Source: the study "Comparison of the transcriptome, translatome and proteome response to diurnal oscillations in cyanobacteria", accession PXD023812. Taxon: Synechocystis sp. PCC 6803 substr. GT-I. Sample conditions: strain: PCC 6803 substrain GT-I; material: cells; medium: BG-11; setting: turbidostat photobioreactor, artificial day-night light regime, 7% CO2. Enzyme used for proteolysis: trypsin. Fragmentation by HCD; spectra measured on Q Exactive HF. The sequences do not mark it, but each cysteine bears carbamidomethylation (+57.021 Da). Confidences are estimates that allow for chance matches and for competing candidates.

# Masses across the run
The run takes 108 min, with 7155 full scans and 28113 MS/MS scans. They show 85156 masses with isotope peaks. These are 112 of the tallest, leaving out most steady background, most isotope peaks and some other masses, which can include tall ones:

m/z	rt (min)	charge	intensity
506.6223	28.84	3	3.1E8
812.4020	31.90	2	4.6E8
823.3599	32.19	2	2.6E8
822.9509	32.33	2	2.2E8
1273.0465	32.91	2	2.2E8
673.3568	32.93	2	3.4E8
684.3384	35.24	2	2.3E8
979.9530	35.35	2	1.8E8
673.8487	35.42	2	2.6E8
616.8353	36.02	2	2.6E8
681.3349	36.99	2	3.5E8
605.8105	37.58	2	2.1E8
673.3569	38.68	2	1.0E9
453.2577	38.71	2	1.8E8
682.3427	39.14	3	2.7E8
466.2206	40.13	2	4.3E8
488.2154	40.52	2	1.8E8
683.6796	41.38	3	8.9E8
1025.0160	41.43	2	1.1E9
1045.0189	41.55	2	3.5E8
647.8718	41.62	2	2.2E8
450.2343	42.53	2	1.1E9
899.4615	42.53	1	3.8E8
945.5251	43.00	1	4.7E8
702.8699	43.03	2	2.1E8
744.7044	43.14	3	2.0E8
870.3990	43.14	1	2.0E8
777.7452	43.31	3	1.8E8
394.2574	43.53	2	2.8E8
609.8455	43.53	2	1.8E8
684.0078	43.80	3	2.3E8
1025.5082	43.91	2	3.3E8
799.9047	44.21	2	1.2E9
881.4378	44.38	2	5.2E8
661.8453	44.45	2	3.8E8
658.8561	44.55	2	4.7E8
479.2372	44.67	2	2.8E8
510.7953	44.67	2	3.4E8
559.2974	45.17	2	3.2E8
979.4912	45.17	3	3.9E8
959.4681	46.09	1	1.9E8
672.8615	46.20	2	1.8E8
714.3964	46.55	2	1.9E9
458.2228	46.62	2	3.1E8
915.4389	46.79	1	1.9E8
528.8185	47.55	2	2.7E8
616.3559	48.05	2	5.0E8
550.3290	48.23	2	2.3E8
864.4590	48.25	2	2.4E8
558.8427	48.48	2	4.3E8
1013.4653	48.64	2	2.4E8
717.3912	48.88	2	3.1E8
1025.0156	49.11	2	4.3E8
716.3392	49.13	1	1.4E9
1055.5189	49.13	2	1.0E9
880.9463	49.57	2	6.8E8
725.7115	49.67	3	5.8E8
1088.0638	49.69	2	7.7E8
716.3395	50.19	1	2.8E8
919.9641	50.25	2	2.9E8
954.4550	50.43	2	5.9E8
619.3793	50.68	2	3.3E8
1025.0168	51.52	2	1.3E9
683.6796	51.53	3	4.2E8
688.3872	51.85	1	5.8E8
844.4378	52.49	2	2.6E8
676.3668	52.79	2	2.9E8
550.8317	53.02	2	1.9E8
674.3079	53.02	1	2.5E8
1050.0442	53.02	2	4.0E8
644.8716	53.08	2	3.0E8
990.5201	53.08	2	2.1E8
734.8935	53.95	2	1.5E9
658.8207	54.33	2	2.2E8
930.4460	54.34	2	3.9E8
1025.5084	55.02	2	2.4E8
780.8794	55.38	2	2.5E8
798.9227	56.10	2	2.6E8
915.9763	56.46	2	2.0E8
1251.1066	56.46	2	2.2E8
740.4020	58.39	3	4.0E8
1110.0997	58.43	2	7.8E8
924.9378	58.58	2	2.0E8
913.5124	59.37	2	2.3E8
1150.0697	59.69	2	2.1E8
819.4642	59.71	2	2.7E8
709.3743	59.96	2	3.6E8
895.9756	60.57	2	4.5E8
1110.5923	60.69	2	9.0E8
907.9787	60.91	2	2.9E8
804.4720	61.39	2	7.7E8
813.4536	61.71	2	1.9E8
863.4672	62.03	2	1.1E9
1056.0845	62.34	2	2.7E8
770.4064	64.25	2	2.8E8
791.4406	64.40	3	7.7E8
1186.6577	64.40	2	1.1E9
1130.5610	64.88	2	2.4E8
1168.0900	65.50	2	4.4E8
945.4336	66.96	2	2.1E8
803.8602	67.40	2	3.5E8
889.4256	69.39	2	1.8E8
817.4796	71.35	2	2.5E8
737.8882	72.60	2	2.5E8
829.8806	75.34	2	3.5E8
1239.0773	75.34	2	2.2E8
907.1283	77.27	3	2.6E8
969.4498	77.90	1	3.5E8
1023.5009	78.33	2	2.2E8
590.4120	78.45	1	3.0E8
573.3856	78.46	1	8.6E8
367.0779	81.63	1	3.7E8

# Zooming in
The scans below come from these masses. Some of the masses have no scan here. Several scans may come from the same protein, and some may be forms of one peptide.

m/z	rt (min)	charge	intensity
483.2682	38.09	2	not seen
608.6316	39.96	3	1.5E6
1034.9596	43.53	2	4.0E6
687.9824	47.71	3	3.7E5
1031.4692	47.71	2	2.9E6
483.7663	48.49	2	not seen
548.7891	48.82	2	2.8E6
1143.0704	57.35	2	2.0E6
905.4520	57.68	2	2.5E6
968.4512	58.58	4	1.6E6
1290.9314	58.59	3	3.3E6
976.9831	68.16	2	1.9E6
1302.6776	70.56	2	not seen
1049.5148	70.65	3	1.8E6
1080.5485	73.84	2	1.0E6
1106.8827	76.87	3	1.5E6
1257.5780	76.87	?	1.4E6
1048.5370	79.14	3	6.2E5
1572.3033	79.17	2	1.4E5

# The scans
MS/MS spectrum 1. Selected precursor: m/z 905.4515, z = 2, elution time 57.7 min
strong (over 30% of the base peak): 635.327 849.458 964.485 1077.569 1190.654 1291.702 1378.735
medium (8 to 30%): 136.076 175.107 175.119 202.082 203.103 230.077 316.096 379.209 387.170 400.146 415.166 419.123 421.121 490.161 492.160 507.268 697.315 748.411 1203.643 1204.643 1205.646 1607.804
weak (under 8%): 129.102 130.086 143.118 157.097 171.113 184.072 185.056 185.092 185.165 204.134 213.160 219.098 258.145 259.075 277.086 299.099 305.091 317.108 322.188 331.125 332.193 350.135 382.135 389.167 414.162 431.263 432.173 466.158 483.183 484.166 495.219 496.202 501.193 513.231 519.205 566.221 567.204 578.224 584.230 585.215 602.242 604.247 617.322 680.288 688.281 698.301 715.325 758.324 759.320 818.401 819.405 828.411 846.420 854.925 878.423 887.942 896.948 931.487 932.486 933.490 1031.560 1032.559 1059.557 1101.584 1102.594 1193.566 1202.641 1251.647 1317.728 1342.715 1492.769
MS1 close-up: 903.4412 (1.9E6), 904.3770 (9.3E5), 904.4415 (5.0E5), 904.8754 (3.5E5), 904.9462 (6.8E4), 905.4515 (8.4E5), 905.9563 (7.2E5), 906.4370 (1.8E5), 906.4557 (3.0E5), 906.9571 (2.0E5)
Interpretation: TTN[Deamidated]NSTLLDTIQQGFR (90%); alternatively TTNN[Deamidated]STLLDTIQQGFR (10%)
Positional isomers that this scan does not fully resolve.
From: Uncharacterized thylakoid-associated protein sll0982 (sll0982, P73152)
Fragment ions for the first candidate: 175.119 y1, 322.188 y2, 379.209 y3, 507.268 y4, 635.327 y5, 748.411 y6, 849.458 y7, 964.485 y8, 1077.569 y9, 1190.654 y10, 1291.702 y11, 1378.735 y12, 1492.769 y13, 1607.804 y14, 854.925 y15²⁺, 203.103 b2, 432.173 b4, 519.205 b5, 846.420 b8, 1059.557 y9-H2O, 185.092 b2-H2O, 414.162 b4-H2O, 501.193 b5-H2O, 602.242 b6-H2O, 715.325 b7-H2O, 828.411 b8-H2O, 175.107 a2, 896.948 parent-NH3²⁺, 184.072 int NS-H2O, 202.082 int NS, 230.077 int N[Deamidated]N, 299.099 int N[Deamidated]NS-H2O, 317.108 int N[Deamidated]NS, 331.125 int TN[Deamidated]N

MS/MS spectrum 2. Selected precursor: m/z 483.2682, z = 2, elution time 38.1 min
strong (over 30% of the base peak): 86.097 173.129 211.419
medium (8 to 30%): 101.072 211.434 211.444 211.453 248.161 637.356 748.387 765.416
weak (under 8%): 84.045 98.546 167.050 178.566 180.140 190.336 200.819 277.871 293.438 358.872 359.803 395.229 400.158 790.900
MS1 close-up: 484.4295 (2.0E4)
Interpretation: SIQEIFTK (99%)
From: Slr1970 protein (slr1970, P74113)
Fragment ions: 248.161 y2, 395.229 y3, 637.356 y5, 765.416 y6, 748.387 y6-NH3, 173.129 a2, 84.045 E-H2O immonium, 86.097 L/I immonium, 101.072 Q immonium

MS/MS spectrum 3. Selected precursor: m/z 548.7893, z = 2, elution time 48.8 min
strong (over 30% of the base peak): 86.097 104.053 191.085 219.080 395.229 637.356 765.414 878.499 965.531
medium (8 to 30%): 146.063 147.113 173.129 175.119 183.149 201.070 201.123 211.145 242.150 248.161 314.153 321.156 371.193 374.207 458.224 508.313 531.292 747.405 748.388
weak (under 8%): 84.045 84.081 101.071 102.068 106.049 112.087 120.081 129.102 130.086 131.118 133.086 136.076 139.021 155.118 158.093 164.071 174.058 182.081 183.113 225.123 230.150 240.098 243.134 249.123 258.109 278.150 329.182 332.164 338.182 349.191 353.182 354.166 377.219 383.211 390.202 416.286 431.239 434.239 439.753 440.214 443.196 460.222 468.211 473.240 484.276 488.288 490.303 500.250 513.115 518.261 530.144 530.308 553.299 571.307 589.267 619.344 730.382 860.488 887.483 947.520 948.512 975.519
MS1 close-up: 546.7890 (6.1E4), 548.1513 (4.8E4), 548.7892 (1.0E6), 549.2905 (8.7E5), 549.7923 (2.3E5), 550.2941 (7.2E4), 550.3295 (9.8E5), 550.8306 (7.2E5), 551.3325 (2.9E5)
Compared with scan 2, the neutral mass is about 131.04 Da heavier. Recurring here: scan 2's y2, y3, y5 and y6.
Interpretation: MSIQEIFTK (99%)
From: Slr1970 protein (slr1970, P74113)
Fragment ions: 147.113 y1, 248.161 y2, 395.229 y3, 508.313 y4, 637.356 y5, 765.414 y6, 383.211 y6²⁺, 878.499 y7, 439.753 y7²⁺, 965.531 y8, 219.080 b2, 332.164 b3, 460.222 b4, 589.267 b5, 129.102 y1-H2O, 130.086 y1-NH3, 230.150 y2-H2O, 377.219 y3-H2O, 490.303 y4-H2O, 619.344 y5-H2O, 747.405 y6-H2O, 748.388 y6-NH3, 374.207 y6-H2O²⁺, 860.488 y7-H2O, 431.239 y7-NH3²⁺, 947.520 y8-H2O, 948.512 y8-NH3, 201.070 b2-H2O, 314.153 b3-H2O, 443.196 b4-NH3, 191.085 a2, 173.129 int SI-CO, 183.113 int SI-H2O, 201.123 int SI, 225.123 int EI-H2O, 240.098 int QE-H2O, 242.150 int IQ, 243.134 int EI, 249.123 int FT, 258.109 int QE, 329.182 int SIQ, 353.182 int IQE-H2O, 371.193 int IQE, 390.202 int EIF, 458.224 int SIQE, 484.276 int IQEI, 518.261 int QEIF, 84.045 E-H2O immonium, 84.081 K-NH3 immonium, 86.097 L/I immonium, 101.071 Q immonium, 104.053 M immonium, 120.081 F immonium

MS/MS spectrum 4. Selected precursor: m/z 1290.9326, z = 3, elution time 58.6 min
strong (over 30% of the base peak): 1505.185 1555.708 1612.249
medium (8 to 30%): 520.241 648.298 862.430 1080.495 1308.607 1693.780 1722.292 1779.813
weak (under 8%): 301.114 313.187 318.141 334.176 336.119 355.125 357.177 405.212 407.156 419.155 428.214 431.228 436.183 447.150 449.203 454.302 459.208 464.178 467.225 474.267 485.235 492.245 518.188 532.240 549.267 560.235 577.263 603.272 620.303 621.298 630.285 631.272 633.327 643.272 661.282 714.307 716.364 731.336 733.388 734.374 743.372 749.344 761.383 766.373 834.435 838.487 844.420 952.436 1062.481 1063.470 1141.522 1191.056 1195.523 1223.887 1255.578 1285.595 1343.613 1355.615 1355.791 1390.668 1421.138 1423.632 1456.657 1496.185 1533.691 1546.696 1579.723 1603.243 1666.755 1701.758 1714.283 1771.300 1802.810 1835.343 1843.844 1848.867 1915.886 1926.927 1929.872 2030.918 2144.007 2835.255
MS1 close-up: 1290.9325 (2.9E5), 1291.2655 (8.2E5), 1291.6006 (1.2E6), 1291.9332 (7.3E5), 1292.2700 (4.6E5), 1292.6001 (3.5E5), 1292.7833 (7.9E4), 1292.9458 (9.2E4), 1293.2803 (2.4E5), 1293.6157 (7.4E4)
Interpretation: ALQDGYLTPAMEAEVGRLCESGVDLDQGEYEALDR (99%)
From: Slr1970 protein (slr1970, P74113)
Fragment ions: 474.267 y4, 766.373 y6, 952.436 y8, 1080.495 y9, 1195.523 y10, 1308.607 y11, 1423.632 y12, 1579.723 y14, 1666.755 y15, 1141.522 y20²⁺, 1191.056 y21²⁺, 1255.578 y22²⁺, 1355.615 y24²⁺, 1421.138 y25²⁺, 1456.657 y26²⁺, 1505.185 y27²⁺, 1555.708 y28²⁺, 1612.249 y29²⁺, 1693.780 y30²⁺, 1722.292 y31²⁺, 1779.813 y32²⁺, 1843.844 y33²⁺, 313.187 b3, 428.214 b4, 485.235 b5, 648.298 b6, 761.383 b7, 862.430 b8, 749.344 y6-NH3, 1062.481 y9-H2O, 1063.470 y9-NH3, 532.240 y9-NH3²⁺, 1496.185 y27-H2O²⁺, 1546.696 y28-H2O²⁺, 1603.243 y29-H2O²⁺, 1771.300 y32-NH3²⁺, 467.225 b5-H2O, 630.285 b6-H2O, 631.272 b6-NH3, 743.372 b7-H2O, 844.420 b8-H2O, 620.303 a6, 733.388 a7, 834.435 a8, 301.114 int QDG, 334.176 int GYL, 336.119 int DGY, 357.177 int LQD, 449.203 int DGYL, 464.178 int QDGY

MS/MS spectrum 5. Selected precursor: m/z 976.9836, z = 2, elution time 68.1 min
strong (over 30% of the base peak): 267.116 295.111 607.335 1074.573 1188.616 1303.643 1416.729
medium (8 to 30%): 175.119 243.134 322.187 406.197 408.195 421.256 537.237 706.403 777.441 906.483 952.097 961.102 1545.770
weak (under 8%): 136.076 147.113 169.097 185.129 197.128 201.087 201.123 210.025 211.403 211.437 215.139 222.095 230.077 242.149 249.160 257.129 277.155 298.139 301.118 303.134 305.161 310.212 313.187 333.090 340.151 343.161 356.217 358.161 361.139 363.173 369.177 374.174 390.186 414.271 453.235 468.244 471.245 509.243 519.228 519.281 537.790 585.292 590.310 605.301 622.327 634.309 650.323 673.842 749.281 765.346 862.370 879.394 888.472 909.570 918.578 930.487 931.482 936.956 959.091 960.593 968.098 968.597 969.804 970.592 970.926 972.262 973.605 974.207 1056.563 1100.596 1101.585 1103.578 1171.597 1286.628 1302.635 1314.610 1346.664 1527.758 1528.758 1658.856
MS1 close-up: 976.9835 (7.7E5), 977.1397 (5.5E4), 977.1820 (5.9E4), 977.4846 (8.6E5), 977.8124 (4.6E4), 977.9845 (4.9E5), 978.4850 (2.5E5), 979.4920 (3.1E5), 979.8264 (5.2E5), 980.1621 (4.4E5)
Interpretation: MYLELDNPAEAVWVFR (99%)
From: Slr2048 protein (slr2048, P73091)
Fragment ions: 175.119 y1, 322.187 y2, 421.256 y3, 607.335 y4, 706.403 y5, 777.441 y6, 906.483 y7, 1074.573 y9, 537.790 y9²⁺, 1188.616 y10, 1303.643 y11, 1416.729 y12, 1545.770 y13, 1658.856 y14, 295.111 b2, 408.195 b3, 537.237 b4, 650.323 b5, 765.346 b6, 879.394 b7, 305.161 y2-NH3, 590.310 y4-NH3, 888.472 y7-H2O, 1056.563 y9-H2O, 1171.597 y10-NH3, 1286.628 y11-NH3, 1527.758 y13-H2O, 390.186 b3-H2O, 519.228 b4-H2O, 862.370 b7-NH3, 267.116 a2, 509.243 a4, 622.327 a5, 169.097 int PA, 201.087 int AE, 215.139 int LE-CO, 230.077 int DN, 243.134 int LE, 249.160 int YL-CO, 277.155 int YL, 298.139 int PAE, 340.151 int ELD-H2O, 343.161 int LDN, 356.217 int LEL, 358.161 int ELD, 369.177 int PAEA, 406.197 int YLE, 468.244 int PAEAV, 471.245 int LELD, 519.281 int YLEL, 136.076 Y immonium, 1528.758 y13-H2O isotope

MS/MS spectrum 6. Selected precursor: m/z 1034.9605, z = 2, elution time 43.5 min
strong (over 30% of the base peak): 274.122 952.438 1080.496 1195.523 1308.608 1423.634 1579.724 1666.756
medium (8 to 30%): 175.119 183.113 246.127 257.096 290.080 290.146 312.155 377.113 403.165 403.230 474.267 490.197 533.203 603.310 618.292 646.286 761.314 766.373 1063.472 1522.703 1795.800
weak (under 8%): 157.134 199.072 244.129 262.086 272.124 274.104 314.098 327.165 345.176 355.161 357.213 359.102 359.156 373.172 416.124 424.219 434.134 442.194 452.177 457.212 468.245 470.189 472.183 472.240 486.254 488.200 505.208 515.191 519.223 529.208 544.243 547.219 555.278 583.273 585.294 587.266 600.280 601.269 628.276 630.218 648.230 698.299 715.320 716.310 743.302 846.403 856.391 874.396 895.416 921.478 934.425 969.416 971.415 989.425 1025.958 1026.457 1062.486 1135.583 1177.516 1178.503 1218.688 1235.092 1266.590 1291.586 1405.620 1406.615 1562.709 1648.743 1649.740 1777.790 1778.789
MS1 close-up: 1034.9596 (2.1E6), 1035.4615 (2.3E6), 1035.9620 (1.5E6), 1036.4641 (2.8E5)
Relative to scan 4, the neutral mass is about 1801.87 Da lighter. Recurring here: that scan's y6, y8, y9, y10, y11, y12, y14 and y15.
Interpretation: LCESGVDLDQGEYEALDR (99%)
From: Slr1970 protein (slr1970, P74113)
Fragment ions: 175.119 y1, 290.146 y2, 403.230 y3, 474.267 y4, 603.310 y5, 766.373 y6, 895.416 y7, 952.438 y8, 1080.496 y9, 1195.523 y10, 1308.608 y11, 1423.634 y12, 1522.703 y13, 1579.724 y14, 1666.756 y15, 1795.800 y16, 274.122 b2, 403.165 b3, 490.197 b4, 547.219 b5, 646.286 b6, 761.314 b7, 874.396 b8, 989.425 b9, 585.294 y5-H2O, 934.425 y8-H2O, 1062.486 y9-H2O, 1063.472 y9-NH3, 1177.516 y10-H2O, 1178.503 y10-NH3, 1291.586 y11-NH3, 1405.620 y12-H2O, 1406.615 y12-NH3, 1562.709 y14-NH3, 1648.743 y15-H2O, 1649.740 y15-NH3, 1777.790 y16-H2O, 969.416 y17-H2O²⁺, 472.183 b4-H2O, 529.208 b5-H2O, 628.276 b6-H2O, 743.302 b7-H2O, 856.391 b8-H2O, 971.415 b9-H2O, 246.127 a2, 519.223 a5, 618.292 a6, 846.403 a8, 1025.958 parent-H2O²⁺, 1026.457 parent-NH3²⁺, 244.129 int SGV, 262.086 int CE-CO, 272.124 int GVD, 274.104 int ESG, 290.080 int CE, 359.102 int CES-H2O, 359.156 int SGVD, 373.172 int ESGV, 377.113 int CES, 434.134 int CESG, 1778.789 y16-H2O isotope

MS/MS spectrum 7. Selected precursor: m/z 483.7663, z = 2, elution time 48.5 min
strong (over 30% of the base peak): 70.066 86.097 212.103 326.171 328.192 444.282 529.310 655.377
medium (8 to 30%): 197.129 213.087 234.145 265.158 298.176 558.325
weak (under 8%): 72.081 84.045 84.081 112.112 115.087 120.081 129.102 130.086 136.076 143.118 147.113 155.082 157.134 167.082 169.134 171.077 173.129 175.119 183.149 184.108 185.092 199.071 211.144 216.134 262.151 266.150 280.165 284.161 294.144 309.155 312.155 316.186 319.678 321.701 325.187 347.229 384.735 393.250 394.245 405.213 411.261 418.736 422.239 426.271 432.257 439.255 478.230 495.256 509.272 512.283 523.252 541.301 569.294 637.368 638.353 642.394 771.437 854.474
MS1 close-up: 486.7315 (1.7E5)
Interpretation: [Gln->pyro-Glu]-QSLPNPLSK (99%)
From: Uncharacterized thylakoid-associated protein sll0982 (sll0982, P73152)
Fragment ions: 147.113 y1, 234.145 y2, 347.229 y3, 444.282 y4, 558.325 y5, 655.377 y6, 328.192 y6²⁺, 384.735 y7²⁺, 199.071 b2, 312.155 b3, 523.252 b5, 129.102 y1-H2O, 130.086 y1-NH3, 216.134 y2-H2O, 426.271 y4-H2O, 541.301 y5-NH3, 637.368 y6-H2O, 638.353 y6-NH3, 319.678 y6-NH3²⁺, 294.144 b3-H2O, 84.045 a1, 171.077 a2, 284.161 a3, 495.256 a5, 183.149 int LP-CO, 184.108 int PN-CO, 211.144 int LP, 212.103 int PN, 280.165 int SLP-H2O, 298.176 int SLP, 309.155 int PNP, 325.187 int LPN, 422.239 int LPNP, 509.272 int PNPLS, 70.066 P immonium, 84.081 K-NH3 immonium, 86.097 L/I immonium

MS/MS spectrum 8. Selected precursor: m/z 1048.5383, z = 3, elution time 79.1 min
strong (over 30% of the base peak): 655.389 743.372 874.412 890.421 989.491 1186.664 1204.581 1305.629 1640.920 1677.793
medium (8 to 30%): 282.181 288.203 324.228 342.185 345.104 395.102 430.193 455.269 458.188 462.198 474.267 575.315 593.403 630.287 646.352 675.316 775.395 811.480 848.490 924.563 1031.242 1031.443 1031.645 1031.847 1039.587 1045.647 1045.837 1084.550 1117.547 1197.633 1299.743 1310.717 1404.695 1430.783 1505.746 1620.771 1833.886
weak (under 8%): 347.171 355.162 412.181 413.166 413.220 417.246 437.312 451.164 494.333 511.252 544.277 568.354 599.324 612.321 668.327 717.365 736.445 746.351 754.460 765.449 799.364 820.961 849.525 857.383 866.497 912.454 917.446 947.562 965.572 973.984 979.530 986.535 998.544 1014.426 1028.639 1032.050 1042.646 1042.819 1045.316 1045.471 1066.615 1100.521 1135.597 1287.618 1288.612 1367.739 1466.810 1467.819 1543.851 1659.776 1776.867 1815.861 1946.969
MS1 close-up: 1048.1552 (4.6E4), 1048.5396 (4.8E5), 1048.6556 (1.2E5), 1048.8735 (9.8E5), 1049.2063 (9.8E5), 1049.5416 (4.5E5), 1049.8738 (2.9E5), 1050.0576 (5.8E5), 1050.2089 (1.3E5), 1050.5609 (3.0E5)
Interpretation: AQFDPALMPLIIGVGDTVTSQVDEATGEIR (99%)
From: Glucosylglycerol-phosphate phosphatase (stpA, Q55034)
Fragment ions: 288.203 y2, 417.246 y3, 474.267 y4, 575.315 y5, 646.352 y6, 775.395 y7, 890.421 y8, 989.491 y9, 1117.547 y10, 1204.581 y11, 1305.629 y12, 1404.695 y13, 1505.746 y14, 1620.771 y15, 1677.793 y16, 1776.867 y17, 1833.886 y18, 917.446 y18²⁺, 1946.969 y19, 973.984 y19²⁺, 1135.597 y22²⁺, 347.171 b3, 462.198 b4, 630.287 b6, 743.372 b7, 874.412 b8, 1084.550 b10, 1197.633 b11, 1310.717 b12, 1367.739 b13, 1466.810 b14, 1100.521 y10-NH3, 1287.618 y12-H2O, 1288.612 y12-NH3, 1659.776 y16-H2O, 1815.861 y18-H2O, 857.383 b8-NH3, 282.181 int PAL, 324.228 int PLI, 342.185 int LMP, 413.220 int PALM, 430.193 int SQVD, 437.312 int PLII, 455.269 int LMPL, 494.333 int PLIIG, 593.403 int PLIIGV, 1467.819 b14 isotope

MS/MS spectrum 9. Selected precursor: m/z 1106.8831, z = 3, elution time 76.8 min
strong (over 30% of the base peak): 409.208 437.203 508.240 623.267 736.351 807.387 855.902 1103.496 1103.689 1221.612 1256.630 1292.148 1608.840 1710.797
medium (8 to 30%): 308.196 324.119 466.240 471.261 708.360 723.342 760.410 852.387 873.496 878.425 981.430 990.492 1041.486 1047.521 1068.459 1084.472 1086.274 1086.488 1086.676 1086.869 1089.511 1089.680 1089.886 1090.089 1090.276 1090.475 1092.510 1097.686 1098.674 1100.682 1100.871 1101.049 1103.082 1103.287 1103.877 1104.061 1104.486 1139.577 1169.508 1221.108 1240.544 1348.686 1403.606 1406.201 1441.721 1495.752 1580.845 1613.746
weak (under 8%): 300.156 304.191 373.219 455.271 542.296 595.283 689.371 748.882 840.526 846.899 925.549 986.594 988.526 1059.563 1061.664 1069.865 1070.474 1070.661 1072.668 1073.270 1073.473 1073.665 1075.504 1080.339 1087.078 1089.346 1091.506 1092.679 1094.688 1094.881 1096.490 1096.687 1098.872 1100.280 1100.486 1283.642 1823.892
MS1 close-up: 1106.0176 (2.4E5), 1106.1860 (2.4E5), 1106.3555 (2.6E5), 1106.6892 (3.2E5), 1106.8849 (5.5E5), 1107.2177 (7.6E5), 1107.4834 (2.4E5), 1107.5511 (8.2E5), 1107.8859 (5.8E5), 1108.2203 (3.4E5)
Interpretation: [Gln->pyro-Glu]-QPDIADIAAYALNRLPPLYATSEEGAEYQR (99%)
From: Slr1970 protein (slr1970, P74113)
Fragment ions: 466.240 y3, 595.283 y4, 723.342 y6, 852.387 y7, 981.430 y8, 1068.459 y9, 1169.508 y10, 1240.544 y11, 1403.606 y12, 1613.746 y14, 1710.797 y15, 855.902 y15²⁺, 1823.892 y16, 990.492 y17²⁺, 1047.521 y18²⁺, 1104.061 y19²⁺, 1139.577 y20²⁺, 1221.108 y21²⁺, 1256.630 y22²⁺, 1292.148 y23²⁺, 1348.686 y24²⁺, 1406.201 y25²⁺, 1441.721 y26²⁺, 1069.865 y29³⁺, 324.119 b3, 437.203 b4, 508.240 b5, 623.267 b6, 736.351 b7, 807.387 b8, 878.425 b9, 1041.486 b10, 1495.752 b14, 1608.840 b15, 846.899 y15-H2O²⁺, 1283.642 y23-NH3²⁺, 409.208 a4, 708.360 a7, 1580.845 a15, 1100.871 parent-H2O³⁺, 300.156 int DIA, 308.196 int LPP, 455.271 int ALNR, 471.261 int PPLY, 542.296 int PPLYA, 1221.612 y21²⁺ isotope

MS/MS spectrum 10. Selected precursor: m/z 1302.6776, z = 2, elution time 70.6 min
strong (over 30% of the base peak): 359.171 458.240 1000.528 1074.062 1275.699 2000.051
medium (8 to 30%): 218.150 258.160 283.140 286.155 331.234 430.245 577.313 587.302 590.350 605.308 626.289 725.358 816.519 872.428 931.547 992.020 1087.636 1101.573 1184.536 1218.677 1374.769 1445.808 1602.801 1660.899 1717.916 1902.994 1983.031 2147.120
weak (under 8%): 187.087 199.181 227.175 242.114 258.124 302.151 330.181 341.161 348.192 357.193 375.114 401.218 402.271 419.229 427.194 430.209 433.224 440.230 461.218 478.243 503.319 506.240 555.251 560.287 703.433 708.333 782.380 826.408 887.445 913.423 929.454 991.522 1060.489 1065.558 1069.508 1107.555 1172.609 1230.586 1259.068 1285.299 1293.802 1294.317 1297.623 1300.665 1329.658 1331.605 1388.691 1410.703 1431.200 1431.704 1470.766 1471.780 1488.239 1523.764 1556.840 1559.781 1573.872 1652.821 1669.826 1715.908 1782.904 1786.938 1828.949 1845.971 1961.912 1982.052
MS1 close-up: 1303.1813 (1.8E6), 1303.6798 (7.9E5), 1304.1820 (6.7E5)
Interpretation: TAWVFPGQGSQAVGMGVDLLSTAIAK (99%)
From: Malonyl CoA-acyl carrier protein transacylase (fabD, P73242)
Fragment ions: 218.150 y2, 331.234 y3, 402.271 y4, 503.319 y5, 590.350 y6, 703.433 y7, 816.519 y8, 931.547 y9, 1087.636 y11, 1218.677 y12, 1275.699 y13, 1374.769 y14, 1445.808 y15, 1573.872 y16, 1660.899 y17, 1717.916 y18, 1845.971 y19, 1902.994 y20, 2000.051 y21, 1000.528 y21²⁺, 2147.120 y22, 1074.062 y22²⁺, 359.171 b3, 458.240 b4, 605.308 b5, 887.445 b8, 1230.586 b12, 1329.658 b13, 1556.840 y16-NH3, 1828.949 y19-NH3, 1982.052 y21-H2O, 1983.031 y21-NH3, 991.522 y21-H2O²⁺, 992.020 y21-NH3²⁺, 1065.558 y22-NH3²⁺, 341.161 b3-H2O, 440.230 b4-H2O, 587.302 b5-H2O, 430.245 a4, 577.313 a5, 258.124 int AW, 258.160 int WV-CO, 283.140 int PGQ, 286.155 int WV, 302.151 int FPG, 357.193 int AWV, 401.218 int VFPG, 427.194 int PGQGS, 430.209 int FPGQ, 433.224 int WVF, 555.251 int PGQGSQ
Further peaks fit a co-eluting peptide: LISDGDVSAAISCAFSGTNIHALMGIGAAPEGVISAAAMR (3+), giving 227.175 b2, 929.454 b10, 1101.573 y11, 1172.609 y12, 1300.665 y14, 1470.766 y16

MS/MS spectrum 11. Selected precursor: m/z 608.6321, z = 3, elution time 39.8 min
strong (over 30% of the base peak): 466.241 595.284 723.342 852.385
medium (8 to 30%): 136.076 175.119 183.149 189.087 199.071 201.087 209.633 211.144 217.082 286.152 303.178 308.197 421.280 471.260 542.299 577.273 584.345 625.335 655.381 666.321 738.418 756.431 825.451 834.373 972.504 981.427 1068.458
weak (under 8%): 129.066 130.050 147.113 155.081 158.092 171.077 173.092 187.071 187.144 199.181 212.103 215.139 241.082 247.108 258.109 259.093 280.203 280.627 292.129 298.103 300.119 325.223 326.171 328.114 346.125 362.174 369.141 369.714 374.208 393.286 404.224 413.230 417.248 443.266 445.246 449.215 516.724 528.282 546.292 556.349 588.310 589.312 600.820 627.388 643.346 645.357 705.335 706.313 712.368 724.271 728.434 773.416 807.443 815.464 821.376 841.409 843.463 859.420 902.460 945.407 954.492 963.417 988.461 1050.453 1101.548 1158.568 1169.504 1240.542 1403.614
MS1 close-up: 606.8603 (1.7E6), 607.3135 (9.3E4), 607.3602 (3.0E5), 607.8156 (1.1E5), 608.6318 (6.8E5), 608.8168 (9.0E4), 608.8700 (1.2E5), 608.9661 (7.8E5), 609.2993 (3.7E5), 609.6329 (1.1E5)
Compared with scan 9, this peptide measures about 1494.75 Da lighter. The peaks in common include that scan's y4, y6, y7, y8, y9, y10, y11 and y12.
Interpretation: LPPLYATSEEGAEYQR (98%)
From: Slr1970 protein (slr1970, P74113)
Fragment ions: 175.119 y1, 303.178 y2, 466.241 y3, 595.284 y4, 666.321 y5, 723.342 y6, 362.174 y6²⁺, 852.385 y7, 981.427 y8, 1068.458 y9, 1169.504 y10, 1240.542 y11, 1403.614 y12, 211.144 b2, 308.197 b3, 421.280 b4, 584.345 b5, 655.381 b6, 756.431 b7, 843.463 b8, 972.504 b9, 1101.548 b10, 1158.568 b11, 158.092 y1-NH3, 286.152 y2-NH3, 449.215 y3-NH3, 577.273 y4-H2O, 705.335 y6-H2O, 706.313 y6-NH3, 834.373 y7-H2O, 963.417 y8-H2O, 1050.453 y9-H2O, 738.418 b7-H2O, 825.451 b8-H2O, 954.492 b9-H2O, 183.149 a2, 280.203 a3, 393.286 a4, 556.349 a5, 627.388 a6, 728.434 a7, 815.464 a8, 129.066 int GA, 155.081 int AT-H2O, 171.077 int TS-H2O, 173.092 int AT, 187.071 int EG, 189.087 int TS, 199.071 int SE-H2O, 201.087 int AE, 217.082 int SE, 241.082 int EE-H2O, 258.109 int EGA, 259.093 int EE, 292.129 int YQ, 328.114 int SEE-H2O, 346.125 int SEE, 374.208 int PLY, 445.246 int PLYA, 471.260 int PPLY, 542.299 int PPLYA, 546.292 int PLYAT, 643.346 int PPLYAT, 136.076 Y immonium

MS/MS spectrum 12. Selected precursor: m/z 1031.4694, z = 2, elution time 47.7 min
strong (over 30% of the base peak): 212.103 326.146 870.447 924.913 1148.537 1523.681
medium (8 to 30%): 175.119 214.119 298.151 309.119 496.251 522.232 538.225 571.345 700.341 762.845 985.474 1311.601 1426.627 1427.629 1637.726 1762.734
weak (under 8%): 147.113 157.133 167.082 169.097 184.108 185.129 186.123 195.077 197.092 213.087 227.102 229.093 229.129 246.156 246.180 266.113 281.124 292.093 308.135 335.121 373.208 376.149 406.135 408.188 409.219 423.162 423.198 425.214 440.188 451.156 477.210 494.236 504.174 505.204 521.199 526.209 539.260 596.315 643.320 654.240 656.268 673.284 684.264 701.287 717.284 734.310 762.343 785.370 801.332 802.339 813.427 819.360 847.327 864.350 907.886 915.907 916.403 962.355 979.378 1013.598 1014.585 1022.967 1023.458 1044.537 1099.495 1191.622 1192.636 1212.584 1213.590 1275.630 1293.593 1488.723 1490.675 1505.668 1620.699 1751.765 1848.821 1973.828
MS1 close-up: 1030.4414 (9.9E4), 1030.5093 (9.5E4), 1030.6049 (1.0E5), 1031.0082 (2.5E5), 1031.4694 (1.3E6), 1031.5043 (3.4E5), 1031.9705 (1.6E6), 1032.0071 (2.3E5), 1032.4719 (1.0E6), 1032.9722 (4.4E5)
Interpretation: VNPNNPDYYDGLGFSYAR (99%)
From: Slr2048 protein (slr2048, P73091)
Fragment ions: 175.119 y1, 246.156 y2, 409.219 y3, 496.251 y4, 643.320 y5, 700.341 y6, 813.427 y7, 870.447 y8, 985.474 y9, 1148.537 y10, 1311.601 y11, 1426.627 y12, 1523.681 y13, 762.343 y13²⁺, 1637.726 y14, 819.360 y14²⁺, 1751.765 y15, 1848.821 y16, 924.913 y16²⁺, 214.119 b2, 425.214 b4, 539.260 b5, 229.129 y2-NH3, 1293.593 y11-H2O, 1505.668 y13-H2O, 1620.699 y14-NH3, 915.907 y16-H2O²⁺, 916.403 y16-NH3²⁺, 197.092 b2-NH3, 408.188 b4-NH3, 522.232 b5-NH3, 734.310 b7-NH3, 186.123 a2, 184.108 int NP-CO, 212.103 int NP, 213.087 int PD, 229.093 int NN, 326.146 int NPN, 376.149 int PDY, 423.198 int PNNP, 440.188 int NPNN, 538.225 int PNNPD, 654.240 int PDYYD, 701.287 int PNNPDY, 762.845 y13²⁺ isotope, 1427.629 y12 isotope

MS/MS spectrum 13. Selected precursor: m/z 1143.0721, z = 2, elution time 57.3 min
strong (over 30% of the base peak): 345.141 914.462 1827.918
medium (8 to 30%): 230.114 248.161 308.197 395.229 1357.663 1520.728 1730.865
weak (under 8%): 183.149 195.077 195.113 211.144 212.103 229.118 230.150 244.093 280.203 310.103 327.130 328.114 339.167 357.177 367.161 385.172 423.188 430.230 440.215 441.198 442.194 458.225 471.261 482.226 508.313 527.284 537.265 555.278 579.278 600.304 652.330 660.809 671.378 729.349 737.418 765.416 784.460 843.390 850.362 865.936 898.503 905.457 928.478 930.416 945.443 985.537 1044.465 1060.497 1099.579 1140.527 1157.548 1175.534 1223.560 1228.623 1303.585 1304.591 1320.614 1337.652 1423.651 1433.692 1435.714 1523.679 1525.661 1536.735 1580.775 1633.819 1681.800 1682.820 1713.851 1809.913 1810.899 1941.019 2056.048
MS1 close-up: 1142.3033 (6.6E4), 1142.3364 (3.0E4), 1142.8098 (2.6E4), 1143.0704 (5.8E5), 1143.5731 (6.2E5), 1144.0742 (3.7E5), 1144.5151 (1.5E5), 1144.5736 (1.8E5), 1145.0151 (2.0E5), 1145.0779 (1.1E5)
Interpretation: TQDLPPIYEENSNLYLFTK (99%)
From: Slr2122 protein (slr2122, P73989)
Fragment ions: 248.161 y2, 395.229 y3, 508.313 y4, 671.378 y5, 784.460 y6, 898.503 y7, 985.537 y8, 1099.579 y9, 1228.623 y10, 1357.663 y11, 1520.728 y12, 1633.819 y13, 1730.865 y14, 865.936 y14²⁺, 1827.918 y15, 914.462 y15²⁺, 230.114 b2, 345.141 b3, 458.225 b4, 555.278 b5, 652.330 b6, 765.416 b7, 928.478 b8, 230.150 y2-H2O, 1713.851 y14-NH3, 1809.913 y15-H2O, 1810.899 y15-NH3, 905.457 y15-H2O²⁺, 212.103 b2-H2O, 327.130 b3-H2O, 328.114 b3-NH3, 440.215 b4-H2O, 441.198 b4-NH3, 537.265 b5-H2O, 430.230 a4, 527.284 a5, 737.418 a7, 183.149 int LP-CO, 195.113 int PP, 211.144 int LP, 229.118 int DL, 244.093 int QD, 308.197 int LPP, 357.177 int QDL, 471.261 int PPIY, 600.304 int PPIYE, 729.349 int PPIYEE

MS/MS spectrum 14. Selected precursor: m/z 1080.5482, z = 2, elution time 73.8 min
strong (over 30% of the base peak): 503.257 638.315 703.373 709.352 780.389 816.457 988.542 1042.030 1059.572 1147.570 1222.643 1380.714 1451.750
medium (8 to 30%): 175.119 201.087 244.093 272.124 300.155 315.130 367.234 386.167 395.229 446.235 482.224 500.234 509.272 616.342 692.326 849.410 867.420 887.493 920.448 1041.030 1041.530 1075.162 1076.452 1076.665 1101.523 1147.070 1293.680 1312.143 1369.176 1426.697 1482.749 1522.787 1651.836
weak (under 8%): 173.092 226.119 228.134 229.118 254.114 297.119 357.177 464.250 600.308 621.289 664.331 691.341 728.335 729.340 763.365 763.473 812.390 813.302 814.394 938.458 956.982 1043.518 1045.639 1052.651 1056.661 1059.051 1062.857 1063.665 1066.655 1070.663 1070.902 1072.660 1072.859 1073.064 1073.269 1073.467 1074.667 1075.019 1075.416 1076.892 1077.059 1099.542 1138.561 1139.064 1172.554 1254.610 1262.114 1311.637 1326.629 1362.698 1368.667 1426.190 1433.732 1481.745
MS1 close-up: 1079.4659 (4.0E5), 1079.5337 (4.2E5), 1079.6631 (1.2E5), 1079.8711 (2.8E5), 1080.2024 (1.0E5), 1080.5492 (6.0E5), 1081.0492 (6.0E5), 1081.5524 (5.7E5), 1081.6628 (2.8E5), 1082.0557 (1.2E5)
Interpretation: [Gln->pyro-Glu]-QGLLNEAASAYATAISLGPSSR (99%)
From: Slr2048 protein (slr2048, P73091)
Fragment ions: 175.119 y1, 446.235 y4, 503.257 y5, 616.342 y6, 703.373 y7, 816.457 y8, 887.493 y9, 988.542 y10, 1059.572 y11, 1222.643 y12, 1293.680 y13, 1380.714 y14, 1451.750 y15, 1522.787 y16, 1651.836 y17, 395.229 b4, 509.272 b5, 638.315 b6, 709.352 b7, 780.389 b8, 867.420 b9, 938.458 b10, 1101.523 b11, 1172.554 b12, 1362.698 y14-H2O, 1433.732 y15-H2O, 621.289 b6-NH3, 691.341 b7-H2O, 692.326 b7-NH3, 763.365 b8-NH3, 849.410 b9-H2O, 920.448 b10-H2O, 1326.629 b14-H2O, 367.234 a4, 173.092 int AT, 201.087 int EA, 228.134 int LN, 244.093 int NE, 254.114 int EAA-H2O, 272.124 int EAA, 297.119 int NEA-H2O, 315.130 int NEA, 357.177 int LNE, 386.167 int NEAA

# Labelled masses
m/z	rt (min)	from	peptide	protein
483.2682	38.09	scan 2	SIQEIFTK	Slr1970 protein (P74113)
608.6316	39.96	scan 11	LPPLYATSEEGAEYQR	Slr1970 protein (P74113)
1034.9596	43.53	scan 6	LCESGVDLDQGEYEALDR	Slr1970 protein (P74113)
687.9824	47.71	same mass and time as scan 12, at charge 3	VNPNNPDYYDGLGFSYAR	Slr2048 protein (P73091)
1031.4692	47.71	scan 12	VNPNNPDYYDGLGFSYAR	Slr2048 protein (P73091)
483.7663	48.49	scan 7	[Gln->pyro-Glu]-QSLPNPLSK	sll0982
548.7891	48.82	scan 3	MSIQEIFTK	Slr1970 protein (P74113)
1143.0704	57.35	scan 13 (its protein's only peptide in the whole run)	TQDLPPIYEENSNLYLFTK	Slr2122 protein (P73989) (rests on one peptide)
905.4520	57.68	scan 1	TTN[Deamidated]NSTLLDTIQQGFR (site uncertain)	sll0982
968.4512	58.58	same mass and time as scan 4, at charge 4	ALQDGYLTPAMEAEVGRLCESGVDLDQGEYEALDR	Slr1970 protein (P74113)
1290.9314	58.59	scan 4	ALQDGYLTPAMEAEVGRLCESGVDLDQGEYEALDR	Slr1970 protein (P74113)
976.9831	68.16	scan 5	MYLELDNPAEAVWVFR	Slr2048 protein (P73091)
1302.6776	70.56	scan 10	TAWVFPGQGSQAVGMGVDLLSTAIAK	fabD
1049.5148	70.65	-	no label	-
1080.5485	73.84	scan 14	[Gln->pyro-Glu]-QGLLNEAASAYATAISLGPSSR	Slr2048 protein (P73091)
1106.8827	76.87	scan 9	[Gln->pyro-Glu]-QPDIADIAAYALNRLPPLYATSEEGAEYQR	Slr1970 protein (P74113)
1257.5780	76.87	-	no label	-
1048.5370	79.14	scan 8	AQFDPALMPLIIGVGDTVTSQVDEATGEIR	stpA
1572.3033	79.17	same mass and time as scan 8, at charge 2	AQFDPALMPLIIGVGDTVTSQVDEATGEIR	stpA

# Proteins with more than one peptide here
- Scans 1 and 7: 2 peptides of Uncharacterized thylakoid-associated protein sll0982 (sll0982, P73152). These scans cover residues 2-17 and 78-86 of its 128 residues.
- Scans 2, 3, 4, 6, 9 and 11: 6 peptides of Slr1970 protein (slr1970, P74113). These scans cover residues 1-44 and 88-117 of its 173 residues.
- Scans 5, 12 and 14: 3 peptides of Slr2048 protein (slr2048, P73091). These scans cover residues 137-176 and 324-339 of its 398 residues.